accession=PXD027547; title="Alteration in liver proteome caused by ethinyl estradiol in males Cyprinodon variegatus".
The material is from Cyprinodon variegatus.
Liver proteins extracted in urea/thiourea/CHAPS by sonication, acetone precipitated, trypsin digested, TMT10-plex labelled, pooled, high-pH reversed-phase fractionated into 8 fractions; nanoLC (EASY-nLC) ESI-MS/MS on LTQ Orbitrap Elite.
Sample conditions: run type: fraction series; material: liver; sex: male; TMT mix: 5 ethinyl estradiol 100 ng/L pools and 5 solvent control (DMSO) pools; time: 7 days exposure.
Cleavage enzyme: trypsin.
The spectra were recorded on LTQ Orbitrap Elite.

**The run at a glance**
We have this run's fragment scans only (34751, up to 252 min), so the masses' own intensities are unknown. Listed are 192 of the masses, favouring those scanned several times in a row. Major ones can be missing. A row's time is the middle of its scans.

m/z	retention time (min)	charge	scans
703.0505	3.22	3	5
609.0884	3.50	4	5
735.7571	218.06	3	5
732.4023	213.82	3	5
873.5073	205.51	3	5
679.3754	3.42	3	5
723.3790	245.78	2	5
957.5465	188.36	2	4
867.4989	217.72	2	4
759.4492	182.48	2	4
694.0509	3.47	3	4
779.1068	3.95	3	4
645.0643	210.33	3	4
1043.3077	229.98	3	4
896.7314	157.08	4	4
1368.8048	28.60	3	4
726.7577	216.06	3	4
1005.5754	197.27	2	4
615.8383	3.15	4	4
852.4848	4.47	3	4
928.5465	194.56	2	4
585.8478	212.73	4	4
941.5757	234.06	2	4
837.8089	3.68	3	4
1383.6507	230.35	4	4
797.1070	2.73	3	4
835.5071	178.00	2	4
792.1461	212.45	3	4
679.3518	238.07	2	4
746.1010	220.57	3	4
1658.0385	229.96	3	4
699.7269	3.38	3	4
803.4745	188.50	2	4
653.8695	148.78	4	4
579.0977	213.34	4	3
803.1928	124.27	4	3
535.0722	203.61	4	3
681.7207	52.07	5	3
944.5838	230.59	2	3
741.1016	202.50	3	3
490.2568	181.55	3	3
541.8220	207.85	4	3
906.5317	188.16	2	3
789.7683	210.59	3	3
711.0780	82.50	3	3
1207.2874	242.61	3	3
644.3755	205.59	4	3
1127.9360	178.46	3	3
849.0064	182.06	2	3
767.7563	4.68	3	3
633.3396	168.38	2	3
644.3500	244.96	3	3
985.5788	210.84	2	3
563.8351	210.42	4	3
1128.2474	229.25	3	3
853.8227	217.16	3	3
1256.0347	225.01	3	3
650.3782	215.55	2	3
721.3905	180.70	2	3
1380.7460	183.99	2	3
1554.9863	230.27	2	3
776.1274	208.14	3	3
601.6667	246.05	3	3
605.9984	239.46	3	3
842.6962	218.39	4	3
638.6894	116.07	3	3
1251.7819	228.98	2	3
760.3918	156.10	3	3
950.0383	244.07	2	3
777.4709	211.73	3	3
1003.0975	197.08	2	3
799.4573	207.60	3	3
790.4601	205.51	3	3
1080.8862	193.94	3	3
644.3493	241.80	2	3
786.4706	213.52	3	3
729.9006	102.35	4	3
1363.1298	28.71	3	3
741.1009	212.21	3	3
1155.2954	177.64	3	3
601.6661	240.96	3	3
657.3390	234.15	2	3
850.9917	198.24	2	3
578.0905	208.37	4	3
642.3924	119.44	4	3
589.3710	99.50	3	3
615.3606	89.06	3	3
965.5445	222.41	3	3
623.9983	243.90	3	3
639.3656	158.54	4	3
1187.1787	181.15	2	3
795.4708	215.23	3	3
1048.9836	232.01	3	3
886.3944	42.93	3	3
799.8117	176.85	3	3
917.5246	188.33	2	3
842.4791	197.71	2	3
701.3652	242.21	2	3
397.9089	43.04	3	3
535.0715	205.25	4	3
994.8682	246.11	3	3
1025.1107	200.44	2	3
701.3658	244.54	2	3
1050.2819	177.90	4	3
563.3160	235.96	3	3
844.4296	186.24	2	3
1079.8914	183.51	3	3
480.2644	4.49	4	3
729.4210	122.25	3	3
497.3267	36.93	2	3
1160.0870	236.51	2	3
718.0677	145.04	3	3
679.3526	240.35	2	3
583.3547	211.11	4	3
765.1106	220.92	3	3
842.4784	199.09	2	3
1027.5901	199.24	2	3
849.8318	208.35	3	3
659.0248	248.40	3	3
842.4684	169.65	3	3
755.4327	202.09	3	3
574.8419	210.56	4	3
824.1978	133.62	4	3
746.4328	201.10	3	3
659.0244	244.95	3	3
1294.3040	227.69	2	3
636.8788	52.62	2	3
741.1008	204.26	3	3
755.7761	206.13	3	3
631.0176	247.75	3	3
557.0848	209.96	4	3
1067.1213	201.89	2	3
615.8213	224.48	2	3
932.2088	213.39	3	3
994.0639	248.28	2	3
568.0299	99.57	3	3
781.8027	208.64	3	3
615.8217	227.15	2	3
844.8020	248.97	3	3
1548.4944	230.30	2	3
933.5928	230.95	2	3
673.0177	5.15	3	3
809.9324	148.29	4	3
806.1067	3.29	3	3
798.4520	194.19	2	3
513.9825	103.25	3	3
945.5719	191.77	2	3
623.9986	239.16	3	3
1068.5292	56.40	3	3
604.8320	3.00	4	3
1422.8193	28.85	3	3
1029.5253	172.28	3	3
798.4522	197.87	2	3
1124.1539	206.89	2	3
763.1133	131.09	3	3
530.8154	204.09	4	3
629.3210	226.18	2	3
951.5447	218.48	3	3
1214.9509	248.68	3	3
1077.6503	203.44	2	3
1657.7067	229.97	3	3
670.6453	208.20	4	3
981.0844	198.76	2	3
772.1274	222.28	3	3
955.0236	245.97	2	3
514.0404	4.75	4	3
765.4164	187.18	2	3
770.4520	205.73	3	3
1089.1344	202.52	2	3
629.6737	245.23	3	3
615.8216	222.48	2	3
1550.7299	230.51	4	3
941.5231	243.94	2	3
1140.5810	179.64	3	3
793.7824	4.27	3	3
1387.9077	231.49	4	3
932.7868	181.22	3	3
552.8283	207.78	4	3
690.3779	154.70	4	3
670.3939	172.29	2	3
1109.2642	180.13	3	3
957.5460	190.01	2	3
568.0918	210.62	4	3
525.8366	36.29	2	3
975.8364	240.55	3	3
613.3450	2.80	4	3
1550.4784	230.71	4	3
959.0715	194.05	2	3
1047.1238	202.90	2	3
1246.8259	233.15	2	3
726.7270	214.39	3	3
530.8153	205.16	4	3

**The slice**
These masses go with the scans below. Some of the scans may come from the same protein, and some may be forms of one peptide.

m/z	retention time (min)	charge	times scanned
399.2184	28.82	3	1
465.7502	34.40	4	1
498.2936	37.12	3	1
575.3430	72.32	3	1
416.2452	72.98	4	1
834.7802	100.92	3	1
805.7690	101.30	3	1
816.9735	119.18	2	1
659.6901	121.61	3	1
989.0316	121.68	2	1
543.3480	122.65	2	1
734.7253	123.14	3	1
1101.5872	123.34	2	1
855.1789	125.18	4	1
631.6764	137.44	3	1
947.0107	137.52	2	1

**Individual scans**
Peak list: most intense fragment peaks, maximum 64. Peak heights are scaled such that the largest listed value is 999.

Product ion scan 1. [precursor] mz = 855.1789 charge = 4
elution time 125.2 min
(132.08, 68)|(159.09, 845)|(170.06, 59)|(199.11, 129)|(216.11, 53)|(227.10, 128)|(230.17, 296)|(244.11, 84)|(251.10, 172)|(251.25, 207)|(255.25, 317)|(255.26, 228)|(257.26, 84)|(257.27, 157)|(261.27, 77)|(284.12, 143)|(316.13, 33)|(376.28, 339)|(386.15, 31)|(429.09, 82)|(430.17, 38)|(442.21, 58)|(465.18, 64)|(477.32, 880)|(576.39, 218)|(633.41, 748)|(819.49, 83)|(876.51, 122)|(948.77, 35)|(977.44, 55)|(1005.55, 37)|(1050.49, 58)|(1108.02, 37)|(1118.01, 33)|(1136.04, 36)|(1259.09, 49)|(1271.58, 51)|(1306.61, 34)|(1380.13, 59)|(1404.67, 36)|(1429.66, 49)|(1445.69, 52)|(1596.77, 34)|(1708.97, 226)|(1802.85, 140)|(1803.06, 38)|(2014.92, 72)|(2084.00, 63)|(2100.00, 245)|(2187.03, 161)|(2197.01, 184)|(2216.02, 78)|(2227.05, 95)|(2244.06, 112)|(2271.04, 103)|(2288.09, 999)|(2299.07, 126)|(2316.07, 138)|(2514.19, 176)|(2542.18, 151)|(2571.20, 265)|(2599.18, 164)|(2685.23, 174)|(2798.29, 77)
Assigned peaks: {"376.28": "y1", "477.32": "y2", "576.39": "y3", "633.41": "y4", "819.49": "y5", "876.51": "y6", "1005.55": "y7", "465.18": "b3", "977.44": "b7", "1445.69": "b12", "2014.92": "b17", "1108.02": "b19++", "2316.07": "b20", "2542.18": "b22", "1271.58": "b22++", "2599.18": "b23", "2197.01": "b19-H2O", "2299.07": "b20-NH3", "251.10": "a2", "2288.09": "a20", "2514.19": "a22", "2571.20": "a23", "199.11": "int TP", "216.11": "int GW-CO", "227.10": "int PE", "244.11": "int GW", "284.12": "int PEG", "316.13": "int WE", "386.15": "int PQC[+57.0215]", "430.17": "int WEN", "159.09": "Imm-W", "230.17": "cleaved tag"}
Putative peptide: DYWENIRPASGRPQC[+57.0215]PSLSTPEGWGVTK[+229.1629]
Confidence: 0.90
Close rivals: none in contention
Protein: Betaine--homocysteine S-methyltransferase 1-like (A0A3Q2CU16)

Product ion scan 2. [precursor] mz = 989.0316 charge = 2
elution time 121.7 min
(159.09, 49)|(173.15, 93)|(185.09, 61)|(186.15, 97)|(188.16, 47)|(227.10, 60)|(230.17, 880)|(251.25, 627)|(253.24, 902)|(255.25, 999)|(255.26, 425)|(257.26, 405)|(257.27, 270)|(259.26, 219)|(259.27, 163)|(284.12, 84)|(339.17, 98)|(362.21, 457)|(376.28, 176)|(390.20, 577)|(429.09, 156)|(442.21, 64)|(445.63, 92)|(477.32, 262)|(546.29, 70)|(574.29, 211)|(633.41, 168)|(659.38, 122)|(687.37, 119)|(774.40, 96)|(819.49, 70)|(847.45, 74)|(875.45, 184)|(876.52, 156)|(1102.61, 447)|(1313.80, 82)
Relative to scan 1, this peptide measures about 1440.64 Da lighter. Shared peaks include scan 1's y1, y2, y4, y5 and y6. Moved by the same mass: scan 1's b17 to 574.29 (b3 here), b20 to 875.45 (b6 here).
Assigned peaks: {"376.28": "y1", "477.32": "y2", "633.41": "y4", "819.49": "y5", "876.52": "y6", "1102.61": "y8", "390.20": "b1", "574.29": "b3", "687.37": "b4", "774.40": "b5", "875.45": "b6", "362.21": "a1", "546.29": "a3", "659.38": "a4", "284.12": "int PEG", "159.09": "Imm-W", "230.17": "cleaved tag"}
Putative peptide: [+229.1629]-C[+57.0215]PSLSTPEGWGVTK[+229.1629]
Confidence: 0.99
Close rivals: none in contention
Protein: Betaine--homocysteine S-methyltransferase 1-like (A0A3Q2CU16)

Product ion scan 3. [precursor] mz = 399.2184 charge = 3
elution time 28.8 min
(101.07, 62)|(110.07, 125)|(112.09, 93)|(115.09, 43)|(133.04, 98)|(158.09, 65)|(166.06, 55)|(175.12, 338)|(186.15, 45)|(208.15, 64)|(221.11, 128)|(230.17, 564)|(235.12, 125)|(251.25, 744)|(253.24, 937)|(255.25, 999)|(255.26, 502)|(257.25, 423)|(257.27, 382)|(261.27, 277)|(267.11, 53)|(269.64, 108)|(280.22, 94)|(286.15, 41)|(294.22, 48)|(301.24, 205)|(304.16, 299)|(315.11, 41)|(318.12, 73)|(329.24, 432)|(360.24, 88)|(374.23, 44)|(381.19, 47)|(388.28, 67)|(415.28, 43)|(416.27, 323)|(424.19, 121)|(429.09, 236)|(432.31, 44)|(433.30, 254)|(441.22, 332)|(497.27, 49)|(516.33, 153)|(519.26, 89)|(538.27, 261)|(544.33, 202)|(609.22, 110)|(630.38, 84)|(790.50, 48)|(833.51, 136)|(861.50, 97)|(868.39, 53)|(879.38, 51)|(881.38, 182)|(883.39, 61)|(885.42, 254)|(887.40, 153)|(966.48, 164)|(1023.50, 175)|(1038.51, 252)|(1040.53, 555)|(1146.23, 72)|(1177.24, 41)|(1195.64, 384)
Assigned peaks: {"175.12": "y1", "304.16": "y2", "441.22": "y3", "221.11": "y3++", "538.27": "y4", "269.64": "y4++", "329.24": "b1", "416.27": "b2", "544.33": "b3", "158.09": "y1-NH3", "286.15": "y2-H2O", "424.19": "y3-NH3", "301.24": "a1", "388.28": "a2", "516.33": "a3", "1195.64": "precursor", "101.07": "Imm-Q", "110.07": "Imm-H", "112.09": "Imm-R-NH3", "230.17": "cleaved tag"}
Putative peptide: [+229.1629]-VSQNPHER
Confidence: 0.99
Close rivals: none in contention
Protein: NADH dehydrogenase [ubiquinone] 1 alpha subcomplex subunit 5 (A0A3Q2D9L7)

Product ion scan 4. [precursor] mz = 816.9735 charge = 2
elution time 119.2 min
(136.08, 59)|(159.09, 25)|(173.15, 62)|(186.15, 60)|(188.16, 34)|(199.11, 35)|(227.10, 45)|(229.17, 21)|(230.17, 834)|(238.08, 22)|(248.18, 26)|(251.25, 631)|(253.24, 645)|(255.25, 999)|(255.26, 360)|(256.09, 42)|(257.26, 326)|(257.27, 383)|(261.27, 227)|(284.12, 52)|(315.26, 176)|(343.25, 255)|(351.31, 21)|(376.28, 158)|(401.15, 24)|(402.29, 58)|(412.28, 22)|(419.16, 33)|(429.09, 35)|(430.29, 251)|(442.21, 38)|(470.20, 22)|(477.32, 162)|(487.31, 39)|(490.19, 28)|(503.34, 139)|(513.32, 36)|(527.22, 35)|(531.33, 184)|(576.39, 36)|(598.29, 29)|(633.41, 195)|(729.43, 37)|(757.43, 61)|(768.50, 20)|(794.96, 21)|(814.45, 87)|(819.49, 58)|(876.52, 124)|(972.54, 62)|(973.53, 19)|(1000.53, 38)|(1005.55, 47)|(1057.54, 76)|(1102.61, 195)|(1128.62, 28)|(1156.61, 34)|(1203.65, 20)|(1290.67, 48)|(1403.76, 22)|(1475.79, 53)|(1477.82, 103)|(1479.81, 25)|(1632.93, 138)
Compared with scan 2, this peptide measures about 344.12 Da lighter. Shared peaks include that scan's y1, y2, y4, y5, y6 and y8. Shifted by that mass: scan 2's b4 to 343.25 (b1 here), b5 to 430.29 (b2 here), b6 to 531.33 (b3 here).
Assigned peaks: {"376.28": "y1", "477.32": "y2", "576.39": "y3", "633.41": "y4", "819.49": "y5", "876.52": "y6", "1005.55": "y7", "1102.61": "y8", "343.25": "b1", "430.29": "b2", "531.33": "b3", "757.43": "b5", "814.45": "b6", "1000.53": "b7", "1057.54": "b8", "1156.61": "b9", "412.28": "b2-H2O", "513.32": "b3-H2O", "315.26": "a1", "402.29": "a2", "503.34": "a3", "729.43": "a5", "972.54": "a7", "1128.62": "a9", "1632.93": "precursor", "284.12": "int PEG", "470.20": "int PEGW", "527.22": "int PEGWG", "159.09": "Imm-W", "230.17": "cleaved tag"}
Putative peptide: [+229.1629]-LSTPEGWGVTK[+229.1629]
Confidence: 0.99
Close rivals: none in contention
Protein: Betaine--homocysteine S-methyltransferase 1-like (A0A3Q2CU16)

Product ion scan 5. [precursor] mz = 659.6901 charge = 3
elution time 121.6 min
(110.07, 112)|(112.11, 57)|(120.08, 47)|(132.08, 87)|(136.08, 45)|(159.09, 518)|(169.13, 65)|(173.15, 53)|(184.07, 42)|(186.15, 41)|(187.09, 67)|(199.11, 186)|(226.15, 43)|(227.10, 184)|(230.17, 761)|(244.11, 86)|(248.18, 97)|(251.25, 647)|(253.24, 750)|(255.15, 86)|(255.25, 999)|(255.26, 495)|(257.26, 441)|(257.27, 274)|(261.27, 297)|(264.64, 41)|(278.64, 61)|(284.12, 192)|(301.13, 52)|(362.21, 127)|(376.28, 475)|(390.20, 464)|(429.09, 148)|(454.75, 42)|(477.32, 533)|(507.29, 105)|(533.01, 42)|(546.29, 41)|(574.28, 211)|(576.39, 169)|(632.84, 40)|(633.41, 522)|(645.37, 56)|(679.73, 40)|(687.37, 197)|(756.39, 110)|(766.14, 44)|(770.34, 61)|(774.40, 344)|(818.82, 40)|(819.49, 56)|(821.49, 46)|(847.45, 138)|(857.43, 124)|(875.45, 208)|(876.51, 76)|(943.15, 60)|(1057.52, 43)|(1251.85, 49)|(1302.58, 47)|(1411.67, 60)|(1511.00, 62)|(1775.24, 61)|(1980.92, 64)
Same neutral mass as scan 2, in a different charge state and at about the same time. The peaks in common include that scan's b4, b5, b6, y1, y2, y4, y5 and y6.
Assigned peaks: {"376.28": "y1", "477.32": "y2", "576.39": "y3", "633.41": "y4", "819.49": "y5", "876.51": "y6", "390.20": "b1", "574.28": "b3", "687.37": "b4", "774.40": "b5", "875.45": "b6", "756.39": "b5-H2O", "857.43": "b6-H2O", "362.21": "a1", "546.29": "a3", "847.45": "a6", "284.12": "int PEG", "301.13": "int GWG", "159.09": "Imm-W", "230.17": "cleaved tag"}
Putative peptide: [+229.1629]-C[+57.0215]PSLSTPEGWGVTK[+229.1629]
Confidence: 0.99
Close rivals: none in contention
Protein: Betaine--homocysteine S-methyltransferase 1-like (A0A3Q2CU16)

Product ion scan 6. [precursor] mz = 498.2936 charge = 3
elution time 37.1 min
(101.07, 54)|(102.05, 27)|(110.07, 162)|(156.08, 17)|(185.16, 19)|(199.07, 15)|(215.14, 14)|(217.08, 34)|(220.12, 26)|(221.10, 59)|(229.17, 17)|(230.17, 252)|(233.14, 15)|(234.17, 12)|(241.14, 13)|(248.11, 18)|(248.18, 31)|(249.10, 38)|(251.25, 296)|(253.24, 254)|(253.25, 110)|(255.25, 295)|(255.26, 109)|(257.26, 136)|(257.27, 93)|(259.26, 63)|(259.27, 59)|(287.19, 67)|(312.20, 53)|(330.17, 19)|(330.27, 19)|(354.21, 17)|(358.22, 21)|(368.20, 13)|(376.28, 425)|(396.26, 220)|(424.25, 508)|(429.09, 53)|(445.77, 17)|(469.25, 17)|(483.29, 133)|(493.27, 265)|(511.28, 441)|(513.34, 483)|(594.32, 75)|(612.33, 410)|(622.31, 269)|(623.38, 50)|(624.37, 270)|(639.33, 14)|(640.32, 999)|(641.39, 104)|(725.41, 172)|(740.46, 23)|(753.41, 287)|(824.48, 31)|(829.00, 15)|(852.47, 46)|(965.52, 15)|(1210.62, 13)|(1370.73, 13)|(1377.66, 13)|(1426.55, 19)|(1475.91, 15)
Assigned peaks: {"376.28": "y1", "513.34": "y2", "641.39": "y3", "740.46": "y4", "287.19": "b1", "424.25": "b2", "511.28": "b3", "640.32": "b4", "753.41": "b5", "852.47": "b6", "623.38": "y3-H2O", "624.37": "y3-NH3", "493.27": "b3-H2O", "622.31": "b4-H2O", "368.20": "b5-H2O++", "396.26": "a2", "483.29": "a3", "612.33": "a4", "725.41": "a5", "824.48": "a6", "199.07": "int SE-H2O", "217.08": "int SE", "330.17": "int SEL", "101.07": "Imm-Q", "102.05": "Imm-E", "110.07": "Imm-H", "230.17": "cleaved tag"}
Putative peptide: [+229.1629]-GHSELVQHK[+229.1629]
Confidence: 0.99
Close rivals: none in contention
Protein: Betaine--homocysteine S-methyltransferase 1-like (A0A3Q2CU16)

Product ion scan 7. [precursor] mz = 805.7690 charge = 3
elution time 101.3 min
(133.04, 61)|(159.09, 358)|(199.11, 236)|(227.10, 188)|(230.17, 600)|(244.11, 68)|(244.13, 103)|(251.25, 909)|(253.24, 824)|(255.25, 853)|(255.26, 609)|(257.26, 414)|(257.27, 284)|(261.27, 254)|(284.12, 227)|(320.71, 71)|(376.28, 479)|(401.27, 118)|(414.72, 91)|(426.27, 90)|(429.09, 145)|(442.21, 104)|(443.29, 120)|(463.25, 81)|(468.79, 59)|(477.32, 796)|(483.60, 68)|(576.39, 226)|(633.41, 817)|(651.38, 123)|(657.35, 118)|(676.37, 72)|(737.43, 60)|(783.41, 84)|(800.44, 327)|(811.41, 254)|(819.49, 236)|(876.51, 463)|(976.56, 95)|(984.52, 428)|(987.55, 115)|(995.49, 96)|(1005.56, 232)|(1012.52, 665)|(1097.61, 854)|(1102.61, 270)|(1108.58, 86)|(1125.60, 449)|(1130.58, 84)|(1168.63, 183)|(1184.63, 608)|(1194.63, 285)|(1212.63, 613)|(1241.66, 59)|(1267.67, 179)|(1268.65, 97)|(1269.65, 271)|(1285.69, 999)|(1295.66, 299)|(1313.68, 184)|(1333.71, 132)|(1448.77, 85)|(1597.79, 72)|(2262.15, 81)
Against scan 2, this peptide measures about 438.24 Da heavier. Shared peaks include that scan's y1, y2, y4, y5, y6 and y8. Moved by the same mass: scan 2's b3 to 1012.52 (b7 here), b4 to 1125.60 (b8 here), b5 to 1212.63 (b9 here), b6 to 1313.68 (b10 here).
Assigned peaks: {"376.28": "y1", "477.32": "y2", "576.39": "y3", "633.41": "y4", "819.49": "y5", "876.51": "y6", "1005.56": "y7", "1102.61": "y8", "443.29": "b2", "414.72": "b5++", "463.25": "b6++", "1012.52": "b7", "1125.60": "b8", "1212.63": "b9", "1313.68": "b10", "657.35": "b10++", "987.55": "y7-H2O", "426.27": "b2-NH3", "651.38": "b4-NH3", "811.41": "b5-NH3", "995.49": "b7-NH3", "1108.58": "b8-NH3", "1194.63": "b9-H2O", "1295.66": "b10-H2O", "984.52": "a7", "1097.61": "a8", "1285.69": "a10", "199.11": "int TP", "227.10": "int PE", "244.11": "int GW", "284.12": "int PEG", "133.04": "Imm-C(cam)", "159.09": "Imm-W", "230.17": "cleaved tag"}
Putative peptide: [+229.1629]-GRPQC[+57.0215]PSLSTPEGWGVTK[+229.1629]
Confidence: 0.99
Close rivals: none in contention
Protein: Betaine--homocysteine S-methyltransferase 1-like (A0A3Q2CU16)

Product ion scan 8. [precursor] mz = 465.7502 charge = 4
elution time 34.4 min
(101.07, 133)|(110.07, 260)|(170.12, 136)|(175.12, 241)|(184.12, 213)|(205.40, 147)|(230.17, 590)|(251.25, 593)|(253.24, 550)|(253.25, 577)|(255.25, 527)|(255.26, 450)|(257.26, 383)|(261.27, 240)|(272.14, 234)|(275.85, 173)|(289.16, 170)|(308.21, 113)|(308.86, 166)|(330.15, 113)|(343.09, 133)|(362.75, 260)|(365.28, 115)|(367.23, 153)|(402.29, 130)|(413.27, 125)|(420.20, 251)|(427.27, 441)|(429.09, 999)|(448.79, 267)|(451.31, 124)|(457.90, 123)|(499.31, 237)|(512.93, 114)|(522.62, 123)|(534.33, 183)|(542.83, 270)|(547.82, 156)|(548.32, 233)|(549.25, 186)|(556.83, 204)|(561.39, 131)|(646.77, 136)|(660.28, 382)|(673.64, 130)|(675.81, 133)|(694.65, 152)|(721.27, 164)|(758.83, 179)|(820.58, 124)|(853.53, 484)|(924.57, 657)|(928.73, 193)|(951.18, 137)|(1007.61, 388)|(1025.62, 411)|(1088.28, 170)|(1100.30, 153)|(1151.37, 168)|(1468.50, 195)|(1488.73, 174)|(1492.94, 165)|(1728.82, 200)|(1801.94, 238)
Assigned peaks: {"175.12": "y1", "289.16": "y2", "420.20": "y3", "549.25": "y4", "367.23": "b1", "184.12": "b1++", "362.75": "b2++", "853.53": "b3", "427.27": "b3++", "924.57": "b4", "308.86": "b4+++", "1025.62": "b5", "556.83": "b6++", "272.14": "y2-NH3", "660.28": "y5-NH3", "330.15": "y5-H2O++", "1007.61": "b5-H2O", "547.82": "b6-H2O++", "101.07": "Imm-Q", "110.07": "Imm-H", "230.17": "cleaved tag"}
Putative peptide: [+229.1629]-HK[+229.1629]EATSAQEMNR
Confidence: 0.99
Close rivals: none in contention
Protein: Betaine--homocysteine S-methyltransferase 1-like (A0A3Q2CU16)

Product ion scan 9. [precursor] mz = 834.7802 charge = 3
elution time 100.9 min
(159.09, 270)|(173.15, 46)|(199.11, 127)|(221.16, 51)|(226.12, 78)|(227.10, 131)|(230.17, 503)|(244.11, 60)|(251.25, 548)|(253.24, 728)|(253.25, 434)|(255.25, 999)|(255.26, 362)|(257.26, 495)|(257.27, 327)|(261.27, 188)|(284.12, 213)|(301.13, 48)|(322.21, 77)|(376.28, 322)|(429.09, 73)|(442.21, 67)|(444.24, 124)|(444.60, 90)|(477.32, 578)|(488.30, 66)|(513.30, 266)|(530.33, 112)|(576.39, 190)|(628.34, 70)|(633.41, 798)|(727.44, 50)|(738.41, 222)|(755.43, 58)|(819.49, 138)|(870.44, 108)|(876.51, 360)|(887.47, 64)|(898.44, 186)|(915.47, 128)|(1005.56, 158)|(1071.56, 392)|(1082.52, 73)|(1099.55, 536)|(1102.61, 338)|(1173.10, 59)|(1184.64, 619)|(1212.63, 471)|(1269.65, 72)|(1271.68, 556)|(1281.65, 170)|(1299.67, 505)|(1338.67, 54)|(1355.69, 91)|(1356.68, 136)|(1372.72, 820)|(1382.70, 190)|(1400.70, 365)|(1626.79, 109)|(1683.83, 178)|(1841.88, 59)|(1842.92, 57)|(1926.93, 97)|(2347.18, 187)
Against scan 7, this peptide measures about 87.03 Da heavier. Recurring here: scan 7's y1, y2, y3, y4, y5, y6, y7 and y8. Moved by the same mass: that scan's b2 to 530.33 (b3 here), b7 to 1099.55 (b8 here), b8 to 1212.63 (b9 here), b9 to 1299.67 (b10 here).
Assigned peaks: {"376.28": "y1", "477.32": "y2", "576.39": "y3", "633.41": "y4", "819.49": "y5", "876.51": "y6", "1005.56": "y7", "1102.61": "y8", "530.33": "b3", "755.43": "b5", "915.47": "b6", "1099.55": "b8", "1212.63": "b9", "1299.67": "b10", "1683.83": "b14", "1926.93": "b16", "513.30": "b3-NH3", "738.41": "b5-NH3", "898.44": "b6-NH3", "1082.52": "b8-NH3", "1281.65": "b10-H2O", "1382.70": "b11-H2O", "727.44": "a5", "887.47": "a6", "1071.56": "a8", "1184.64": "a9", "1271.68": "a10", "199.11": "int TP", "226.12": "int PQ", "227.10": "int PE", "244.11": "int GW", "284.12": "int PEG", "301.13": "int GWG", "159.09": "Imm-W", "230.17": "cleaved tag"}
Putative peptide: [+229.1629]-SGRPQC[+57.0215]PSLSTPEGWGVTK[+229.1629]
Confidence: 0.99
Close rivals: none in contention
Protein: Betaine--homocysteine S-methyltransferase 1-like (A0A3Q2CU16)

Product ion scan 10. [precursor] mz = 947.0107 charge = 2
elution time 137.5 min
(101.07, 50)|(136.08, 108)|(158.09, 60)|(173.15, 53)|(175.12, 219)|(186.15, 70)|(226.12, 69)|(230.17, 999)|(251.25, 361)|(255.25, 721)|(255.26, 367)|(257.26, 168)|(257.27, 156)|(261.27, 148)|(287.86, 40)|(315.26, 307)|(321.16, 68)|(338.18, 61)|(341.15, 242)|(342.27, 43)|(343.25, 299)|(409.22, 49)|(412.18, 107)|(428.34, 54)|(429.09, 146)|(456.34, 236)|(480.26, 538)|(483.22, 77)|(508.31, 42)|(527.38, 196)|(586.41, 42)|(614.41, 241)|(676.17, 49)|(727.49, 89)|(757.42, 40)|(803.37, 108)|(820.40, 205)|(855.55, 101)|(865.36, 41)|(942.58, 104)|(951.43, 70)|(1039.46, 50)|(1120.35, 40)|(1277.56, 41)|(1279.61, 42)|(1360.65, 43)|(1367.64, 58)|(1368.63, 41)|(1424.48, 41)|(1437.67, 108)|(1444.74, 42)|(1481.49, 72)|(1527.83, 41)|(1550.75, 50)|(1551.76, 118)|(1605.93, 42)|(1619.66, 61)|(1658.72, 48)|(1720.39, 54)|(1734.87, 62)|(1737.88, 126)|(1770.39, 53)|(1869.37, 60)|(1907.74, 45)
Assigned peaks: {"175.12": "y1", "338.18": "y2", "409.22": "y3", "480.26": "y4", "820.40": "y7", "951.43": "y8", "1279.61": "y11", "1437.67": "y13", "343.25": "b1", "456.34": "b2", "527.38": "b3", "614.41": "b4", "727.49": "b5", "855.55": "b6", "942.58": "b7", "158.09": "y1-NH3", "321.16": "y2-NH3", "803.37": "y7-NH3", "315.26": "a1", "428.34": "a2", "586.41": "a4", "341.15": "int PQD", "412.18": "int PQDA", "483.22": "int PQDAA", "101.07": "Imm-Q", "136.08": "Imm-Y", "230.17": "cleaved tag"}
Putative peptide: [+229.1629]-ILASLQSMPQDAAYR
Confidence: 0.99
Close rivals: none in contention
Protein: NADH dehydrogenase [ubiquinone] 1 alpha subcomplex subunit 5 (A0A3Q2D9L7)

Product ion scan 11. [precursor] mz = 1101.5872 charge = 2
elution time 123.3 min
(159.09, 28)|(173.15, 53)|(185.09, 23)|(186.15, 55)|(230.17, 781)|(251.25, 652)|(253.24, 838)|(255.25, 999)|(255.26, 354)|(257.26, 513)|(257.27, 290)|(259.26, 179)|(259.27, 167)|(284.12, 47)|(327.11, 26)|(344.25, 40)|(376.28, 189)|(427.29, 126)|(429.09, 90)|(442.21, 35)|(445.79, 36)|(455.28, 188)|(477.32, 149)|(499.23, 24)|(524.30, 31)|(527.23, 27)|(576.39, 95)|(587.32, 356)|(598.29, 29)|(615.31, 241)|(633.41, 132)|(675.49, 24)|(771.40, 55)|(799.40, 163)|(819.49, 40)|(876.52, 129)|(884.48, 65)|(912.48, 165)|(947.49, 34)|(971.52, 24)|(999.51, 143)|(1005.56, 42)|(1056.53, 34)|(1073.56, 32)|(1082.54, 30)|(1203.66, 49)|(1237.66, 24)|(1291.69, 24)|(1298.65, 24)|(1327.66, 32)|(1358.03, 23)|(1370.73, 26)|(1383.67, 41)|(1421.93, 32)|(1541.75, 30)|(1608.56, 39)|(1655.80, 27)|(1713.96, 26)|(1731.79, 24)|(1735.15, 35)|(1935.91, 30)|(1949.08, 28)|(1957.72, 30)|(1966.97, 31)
Against scan 7, this peptide measures about 213.13 Da lighter. The peaks in common include scan 7's y1, y2, y3, y4, y5, y6 and y7. Shifted by that mass: that scan's b7 to 799.40 (b5 here), b8 to 912.48 (b6 here), b9 to 999.51 (b7 here).
Assigned peaks: {"376.28": "y1", "477.32": "y2", "576.39": "y3", "633.41": "y4", "819.49": "y5", "876.52": "y6", "1005.56": "y7", "1203.66": "y9", "455.28": "b2", "615.31": "b3", "799.40": "b5", "912.48": "b6", "999.51": "b7", "1383.67": "b11", "1082.54": "b8-H2O", "427.29": "a2", "587.32": "a3", "771.40": "a5", "884.48": "a6", "971.52": "a7", "284.12": "int PEG", "527.23": "int PEGWG", "159.09": "Imm-W", "230.17": "cleaved tag"}
Putative peptide: [+229.1629]-PQC[+57.0215]PSLSTPEGWGVTK[+229.1629]
Confidence: 0.99
Close rivals: none in contention
Protein: Betaine--homocysteine S-methyltransferase 1-like (A0A3Q2CU16)

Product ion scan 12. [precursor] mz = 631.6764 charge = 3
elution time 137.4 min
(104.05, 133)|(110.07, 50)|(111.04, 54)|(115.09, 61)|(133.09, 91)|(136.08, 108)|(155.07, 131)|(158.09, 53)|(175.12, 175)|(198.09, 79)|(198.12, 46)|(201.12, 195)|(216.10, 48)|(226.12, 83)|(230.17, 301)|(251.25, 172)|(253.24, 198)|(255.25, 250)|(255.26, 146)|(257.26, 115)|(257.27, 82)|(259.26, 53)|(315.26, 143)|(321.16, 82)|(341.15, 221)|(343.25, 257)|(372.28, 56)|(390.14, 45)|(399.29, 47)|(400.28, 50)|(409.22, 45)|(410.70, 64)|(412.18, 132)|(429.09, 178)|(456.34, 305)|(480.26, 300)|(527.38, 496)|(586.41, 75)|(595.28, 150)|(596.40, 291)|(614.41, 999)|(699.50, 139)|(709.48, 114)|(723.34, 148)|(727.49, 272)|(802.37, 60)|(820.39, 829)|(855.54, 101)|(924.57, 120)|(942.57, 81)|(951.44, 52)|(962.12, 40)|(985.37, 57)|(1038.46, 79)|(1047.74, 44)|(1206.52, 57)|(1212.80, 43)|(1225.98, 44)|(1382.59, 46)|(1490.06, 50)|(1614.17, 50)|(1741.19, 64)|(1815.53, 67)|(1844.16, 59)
The same neutral mass as scan 10, at another charge and at about the same time. Shared peaks include scan 10's b5, b6, b7, y1, y3, y4, y7 and y8.
Assigned peaks: {"175.12": "y1", "409.22": "y3", "480.26": "y4", "595.28": "y5", "723.34": "y6", "820.39": "y7", "410.70": "y7++", "951.44": "y8", "1038.46": "y9", "343.25": "b1", "456.34": "b2", "527.38": "b3", "614.41": "b4", "727.49": "b5", "855.54": "b6", "942.57": "b7", "158.09": "y1-NH3", "321.16": "y2-NH3", "596.40": "b4-H2O", "709.48": "b5-H2O", "924.57": "b7-H2O", "315.26": "a1", "586.41": "a4", "699.50": "a5", "198.09": "int QS-H2O", "198.12": "int PQ-CO", "201.12": "int SL", "216.10": "int QS", "226.12": "int PQ", "341.15": "int PQD", "412.18": "int PQDA", "104.05": "Imm-M", "136.08": "Imm-Y", "230.17": "cleaved tag"}
Putative peptide: [+229.1629]-ILASLQSMPQDAAYR
Confidence: 0.99
Close rivals: none in contention
Protein: NADH dehydrogenase [ubiquinone] 1 alpha subcomplex subunit 5 (A0A3Q2D9L7)

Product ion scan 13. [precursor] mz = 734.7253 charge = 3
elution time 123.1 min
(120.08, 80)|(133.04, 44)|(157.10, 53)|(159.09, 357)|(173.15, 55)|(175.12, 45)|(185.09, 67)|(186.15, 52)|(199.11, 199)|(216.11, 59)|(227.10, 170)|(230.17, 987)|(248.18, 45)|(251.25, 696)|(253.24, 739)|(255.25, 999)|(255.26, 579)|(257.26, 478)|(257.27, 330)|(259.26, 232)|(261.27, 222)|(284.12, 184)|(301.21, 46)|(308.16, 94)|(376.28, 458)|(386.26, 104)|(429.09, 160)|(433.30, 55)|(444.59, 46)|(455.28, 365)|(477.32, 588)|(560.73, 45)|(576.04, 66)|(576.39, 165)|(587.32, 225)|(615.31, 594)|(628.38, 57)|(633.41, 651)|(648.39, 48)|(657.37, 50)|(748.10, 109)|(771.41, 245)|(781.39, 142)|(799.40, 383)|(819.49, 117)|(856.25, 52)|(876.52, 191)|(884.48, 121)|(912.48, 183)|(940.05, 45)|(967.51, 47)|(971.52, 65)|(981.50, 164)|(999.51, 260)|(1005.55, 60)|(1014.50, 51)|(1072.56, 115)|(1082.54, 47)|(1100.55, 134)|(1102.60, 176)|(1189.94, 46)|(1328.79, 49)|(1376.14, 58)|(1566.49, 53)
Same neutral mass as scan 11, at another charge and at about the same time. Recurring here: that scan's b7, y1, y2, y3, y4, y5, y6 and y7.
Assigned peaks: {"376.28": "y1", "477.32": "y2", "576.39": "y3", "633.41": "y4", "819.49": "y5", "876.52": "y6", "1005.55": "y7", "1102.60": "y8", "455.28": "b2", "615.31": "b3", "799.40": "b5", "912.48": "b6", "999.51": "b7", "1100.55": "b8", "781.39": "b5-H2O", "981.50": "b7-H2O", "1082.54": "b8-H2O", "587.32": "a3", "771.41": "a5", "884.48": "a6", "971.52": "a7", "284.12": "int PEG", "133.04": "Imm-C(cam)", "159.09": "Imm-W", "230.17": "cleaved tag"}
Putative peptide: [+229.1629]-PQC[+57.0215]PSLSTPEGWGVTK[+229.1629]
Confidence: 0.99
Close rivals: none in contention
Protein: Betaine--homocysteine S-methyltransferase 1-like (A0A3Q2CU16)

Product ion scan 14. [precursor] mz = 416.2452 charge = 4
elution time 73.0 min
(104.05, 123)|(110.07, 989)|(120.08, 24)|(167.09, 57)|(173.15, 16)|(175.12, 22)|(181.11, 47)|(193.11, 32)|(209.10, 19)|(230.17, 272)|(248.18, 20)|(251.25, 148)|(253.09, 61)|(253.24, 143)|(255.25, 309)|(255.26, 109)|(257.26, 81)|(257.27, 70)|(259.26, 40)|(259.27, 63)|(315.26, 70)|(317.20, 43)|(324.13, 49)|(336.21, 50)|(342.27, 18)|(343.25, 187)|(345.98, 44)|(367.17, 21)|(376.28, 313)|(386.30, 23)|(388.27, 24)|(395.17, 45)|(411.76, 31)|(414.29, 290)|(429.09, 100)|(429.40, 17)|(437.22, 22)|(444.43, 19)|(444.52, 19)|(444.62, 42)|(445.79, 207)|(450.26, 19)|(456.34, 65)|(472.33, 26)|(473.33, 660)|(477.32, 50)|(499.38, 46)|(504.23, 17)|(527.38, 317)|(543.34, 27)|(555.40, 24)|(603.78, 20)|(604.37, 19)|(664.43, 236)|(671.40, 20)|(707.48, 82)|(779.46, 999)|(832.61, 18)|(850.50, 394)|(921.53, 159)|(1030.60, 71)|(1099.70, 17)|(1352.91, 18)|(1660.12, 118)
Assigned peaks: {"376.28": "y1", "473.33": "y2", "604.37": "y3", "343.25": "b1", "414.29": "b2", "527.38": "b3", "664.43": "b4", "779.46": "b5", "850.50": "b6", "921.53": "b7", "315.26": "a1", "386.30": "a2", "499.38": "a3", "181.11": "int AH-CO", "209.10": "int AH", "253.09": "int HD", "324.13": "int HDA", "395.17": "int HDAA", "437.22": "int AIHD", "104.05": "Imm-M", "110.07": "Imm-H", "230.17": "cleaved tag"}
Putative peptide: [+229.1629]-IAIHDAAHMPK[+229.1629]
Confidence: 0.99
Close rivals: none in contention
Protein: Eukaryotic translation initiation factor 4E binding protein 1 (A0A3Q2E409)

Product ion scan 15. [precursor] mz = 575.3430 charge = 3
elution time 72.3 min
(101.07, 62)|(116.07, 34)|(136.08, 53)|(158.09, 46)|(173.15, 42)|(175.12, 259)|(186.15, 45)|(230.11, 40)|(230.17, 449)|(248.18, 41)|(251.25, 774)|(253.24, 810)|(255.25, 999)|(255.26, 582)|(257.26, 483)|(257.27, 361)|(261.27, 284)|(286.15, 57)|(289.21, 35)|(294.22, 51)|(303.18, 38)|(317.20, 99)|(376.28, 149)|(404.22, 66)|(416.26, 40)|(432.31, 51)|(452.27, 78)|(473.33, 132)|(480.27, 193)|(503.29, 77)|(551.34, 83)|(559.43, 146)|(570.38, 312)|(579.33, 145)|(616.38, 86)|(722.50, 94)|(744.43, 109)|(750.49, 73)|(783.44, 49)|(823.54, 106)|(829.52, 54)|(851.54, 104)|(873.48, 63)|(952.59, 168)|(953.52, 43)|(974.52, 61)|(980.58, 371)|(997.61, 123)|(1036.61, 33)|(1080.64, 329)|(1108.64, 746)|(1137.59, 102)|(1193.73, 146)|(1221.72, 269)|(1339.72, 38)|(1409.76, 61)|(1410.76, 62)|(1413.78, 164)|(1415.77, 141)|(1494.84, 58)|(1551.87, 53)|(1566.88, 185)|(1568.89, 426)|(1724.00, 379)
Assigned peaks: {"175.12": "y1", "303.18": "y2", "404.22": "y3", "503.29": "y4", "616.38": "y5", "744.43": "y6", "873.48": "y7", "974.52": "y8", "1137.59": "y9", "294.22": "b1++", "750.49": "b2", "851.54": "b3", "980.58": "b4", "1108.64": "b5", "1221.72": "b6", "158.09": "y1-NH3", "286.15": "y2-NH3", "559.43": "a1", "722.50": "a2", "823.54": "a3", "952.59": "a4", "1080.64": "a5", "1193.73": "a6", "1724.00": "precursor", "101.07": "Imm-Q", "136.08": "Imm-Y", "230.17": "cleaved tag"}
Putative peptide: [+229.1629]-K[+229.1629]YTEQLVTQR
Confidence: 0.99
Close rivals: none in contention
Protein: NADH dehydrogenase [ubiquinone] 1 alpha subcomplex subunit 5 (A0A3Q2D9L7)

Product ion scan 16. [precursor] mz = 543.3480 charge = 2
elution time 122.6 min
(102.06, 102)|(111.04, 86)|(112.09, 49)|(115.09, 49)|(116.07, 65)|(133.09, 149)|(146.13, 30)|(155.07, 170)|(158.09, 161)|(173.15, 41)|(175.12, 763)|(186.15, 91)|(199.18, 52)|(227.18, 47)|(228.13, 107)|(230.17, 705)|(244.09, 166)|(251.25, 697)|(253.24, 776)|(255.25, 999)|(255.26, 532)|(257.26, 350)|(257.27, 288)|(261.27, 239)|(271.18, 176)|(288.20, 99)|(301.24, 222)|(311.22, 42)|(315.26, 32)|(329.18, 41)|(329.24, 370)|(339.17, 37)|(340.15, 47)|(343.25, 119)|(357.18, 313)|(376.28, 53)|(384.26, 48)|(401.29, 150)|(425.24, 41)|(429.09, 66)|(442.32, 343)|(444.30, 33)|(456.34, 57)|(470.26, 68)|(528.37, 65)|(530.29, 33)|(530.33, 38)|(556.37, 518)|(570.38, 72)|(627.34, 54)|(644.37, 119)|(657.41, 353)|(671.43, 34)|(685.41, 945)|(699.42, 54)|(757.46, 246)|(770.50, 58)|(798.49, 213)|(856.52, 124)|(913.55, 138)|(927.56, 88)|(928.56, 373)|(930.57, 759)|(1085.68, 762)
Assigned peaks: {"175.12": "y1", "288.20": "y2", "401.29": "y3", "530.33": "y4", "644.37": "y5", "757.46": "y6", "329.24": "b1", "442.32": "b2", "556.37": "b3", "685.41": "b4", "798.49": "b5", "158.09": "y1-NH3", "271.18": "y2-NH3", "384.26": "y3-NH3", "627.34": "y5-NH3", "301.24": "a1", "528.37": "a3", "657.41": "a4", "770.50": "a5", "1085.68": "precursor", "339.17": "int LNE-H2O", "357.18": "int LNE", "470.26": "int LNEL", "102.06": "Imm-E", "112.09": "Imm-R-NH3", "230.17": "cleaved tag"}
Putative peptide: [+229.1629]-VLNELLR
Confidence: 0.99
Close rivals: none in contention
Protein: Plakophilin-2-like (A0A3Q2DQ01)

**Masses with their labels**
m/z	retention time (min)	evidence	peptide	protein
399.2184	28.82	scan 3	[+229.1629]-VSQNPHER	NADH dehydrogenase [ubiquinone] 1 alpha subcomplex subunit 5 (A0A3Q2D9L7)
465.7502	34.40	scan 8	[+229.1629]-HK[+229.1629]EATSAQEMNR	Betaine--homocysteine S-methyltransferase 1-like (A0A3Q2CU16)
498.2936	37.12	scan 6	[+229.1629]-GHSELVQHK[+229.1629]	Betaine--homocysteine S-methyltransferase 1-like (A0A3Q2CU16)
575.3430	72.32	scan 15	[+229.1629]-K[+229.1629]YTEQLVTQR	NADH dehydrogenase [ubiquinone] 1 alpha subcomplex subunit 5 (A0A3Q2D9L7)
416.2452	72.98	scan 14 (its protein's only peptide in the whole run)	[+229.1629]-IAIHDAAHMPK[+229.1629]	Eukaryotic translation initiation factor 4E binding protein 1 (A0A3Q2E409) (rests on one peptide)
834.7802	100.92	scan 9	[+229.1629]-SGRPQC[+57.0215]PSLSTPEGWGVTK[+229.1629]	Betaine--homocysteine S-methyltransferase 1-like (A0A3Q2CU16)
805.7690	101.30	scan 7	[+229.1629]-GRPQC[+57.0215]PSLSTPEGWGVTK[+229.1629]	Betaine--homocysteine S-methyltransferase 1-like (A0A3Q2CU16)
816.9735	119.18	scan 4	[+229.1629]-LSTPEGWGVTK[+229.1629]	Betaine--homocysteine S-methyltransferase 1-like (A0A3Q2CU16)
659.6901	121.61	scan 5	[+229.1629]-C[+57.0215]PSLSTPEGWGVTK[+229.1629]	Betaine--homocysteine S-methyltransferase 1-like (A0A3Q2CU16)
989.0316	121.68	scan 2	[+229.1629]-C[+57.0215]PSLSTPEGWGVTK[+229.1629]	Betaine--homocysteine S-methyltransferase 1-like (A0A3Q2CU16)
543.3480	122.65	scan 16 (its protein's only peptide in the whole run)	[+229.1629]-VLNELLR	Plakophilin-2-like (A0A3Q2DQ01) (rests on one peptide)
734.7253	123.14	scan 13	[+229.1629]-PQC[+57.0215]PSLSTPEGWGVTK[+229.1629]	Betaine--homocysteine S-methyltransferase 1-like (A0A3Q2CU16)
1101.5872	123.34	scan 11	[+229.1629]-PQC[+57.0215]PSLSTPEGWGVTK[+229.1629]	Betaine--homocysteine S-methyltransferase 1-like (A0A3Q2CU16)
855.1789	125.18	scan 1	DYWENIRPASGRPQC[+57.0215]PSLSTPEGWGVTK[+229.1629]	Betaine--homocysteine S-methyltransferase 1-like (A0A3Q2CU16)
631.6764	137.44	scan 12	[+229.1629]-ILASLQSMPQDAAYR	NADH dehydrogenase [ubiquinone] 1 alpha subcomplex subunit 5 (A0A3Q2D9L7)
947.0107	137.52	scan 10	[+229.1629]-ILASLQSMPQDAAYR	NADH dehydrogenase [ubiquinone] 1 alpha subcomplex subunit 5 (A0A3Q2D9L7)

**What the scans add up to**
- Scans 1, 2, 4, 5, 6, 7, 8, 9, 11 and 13: 8 peptides of Betaine--homocysteine S-methyltransferase 1-like (A0A3Q2CU16). These scans cover residues 340-386 of its 398 residues.
- Scans 3, 10, 12 and 15: 3 peptides of NADH dehydrogenase [ubiquinone] 1 alpha subcomplex subunit 5 (A0A3Q2D9L7). These scans cover residues 16-23 and 31-55 of its 96 residues.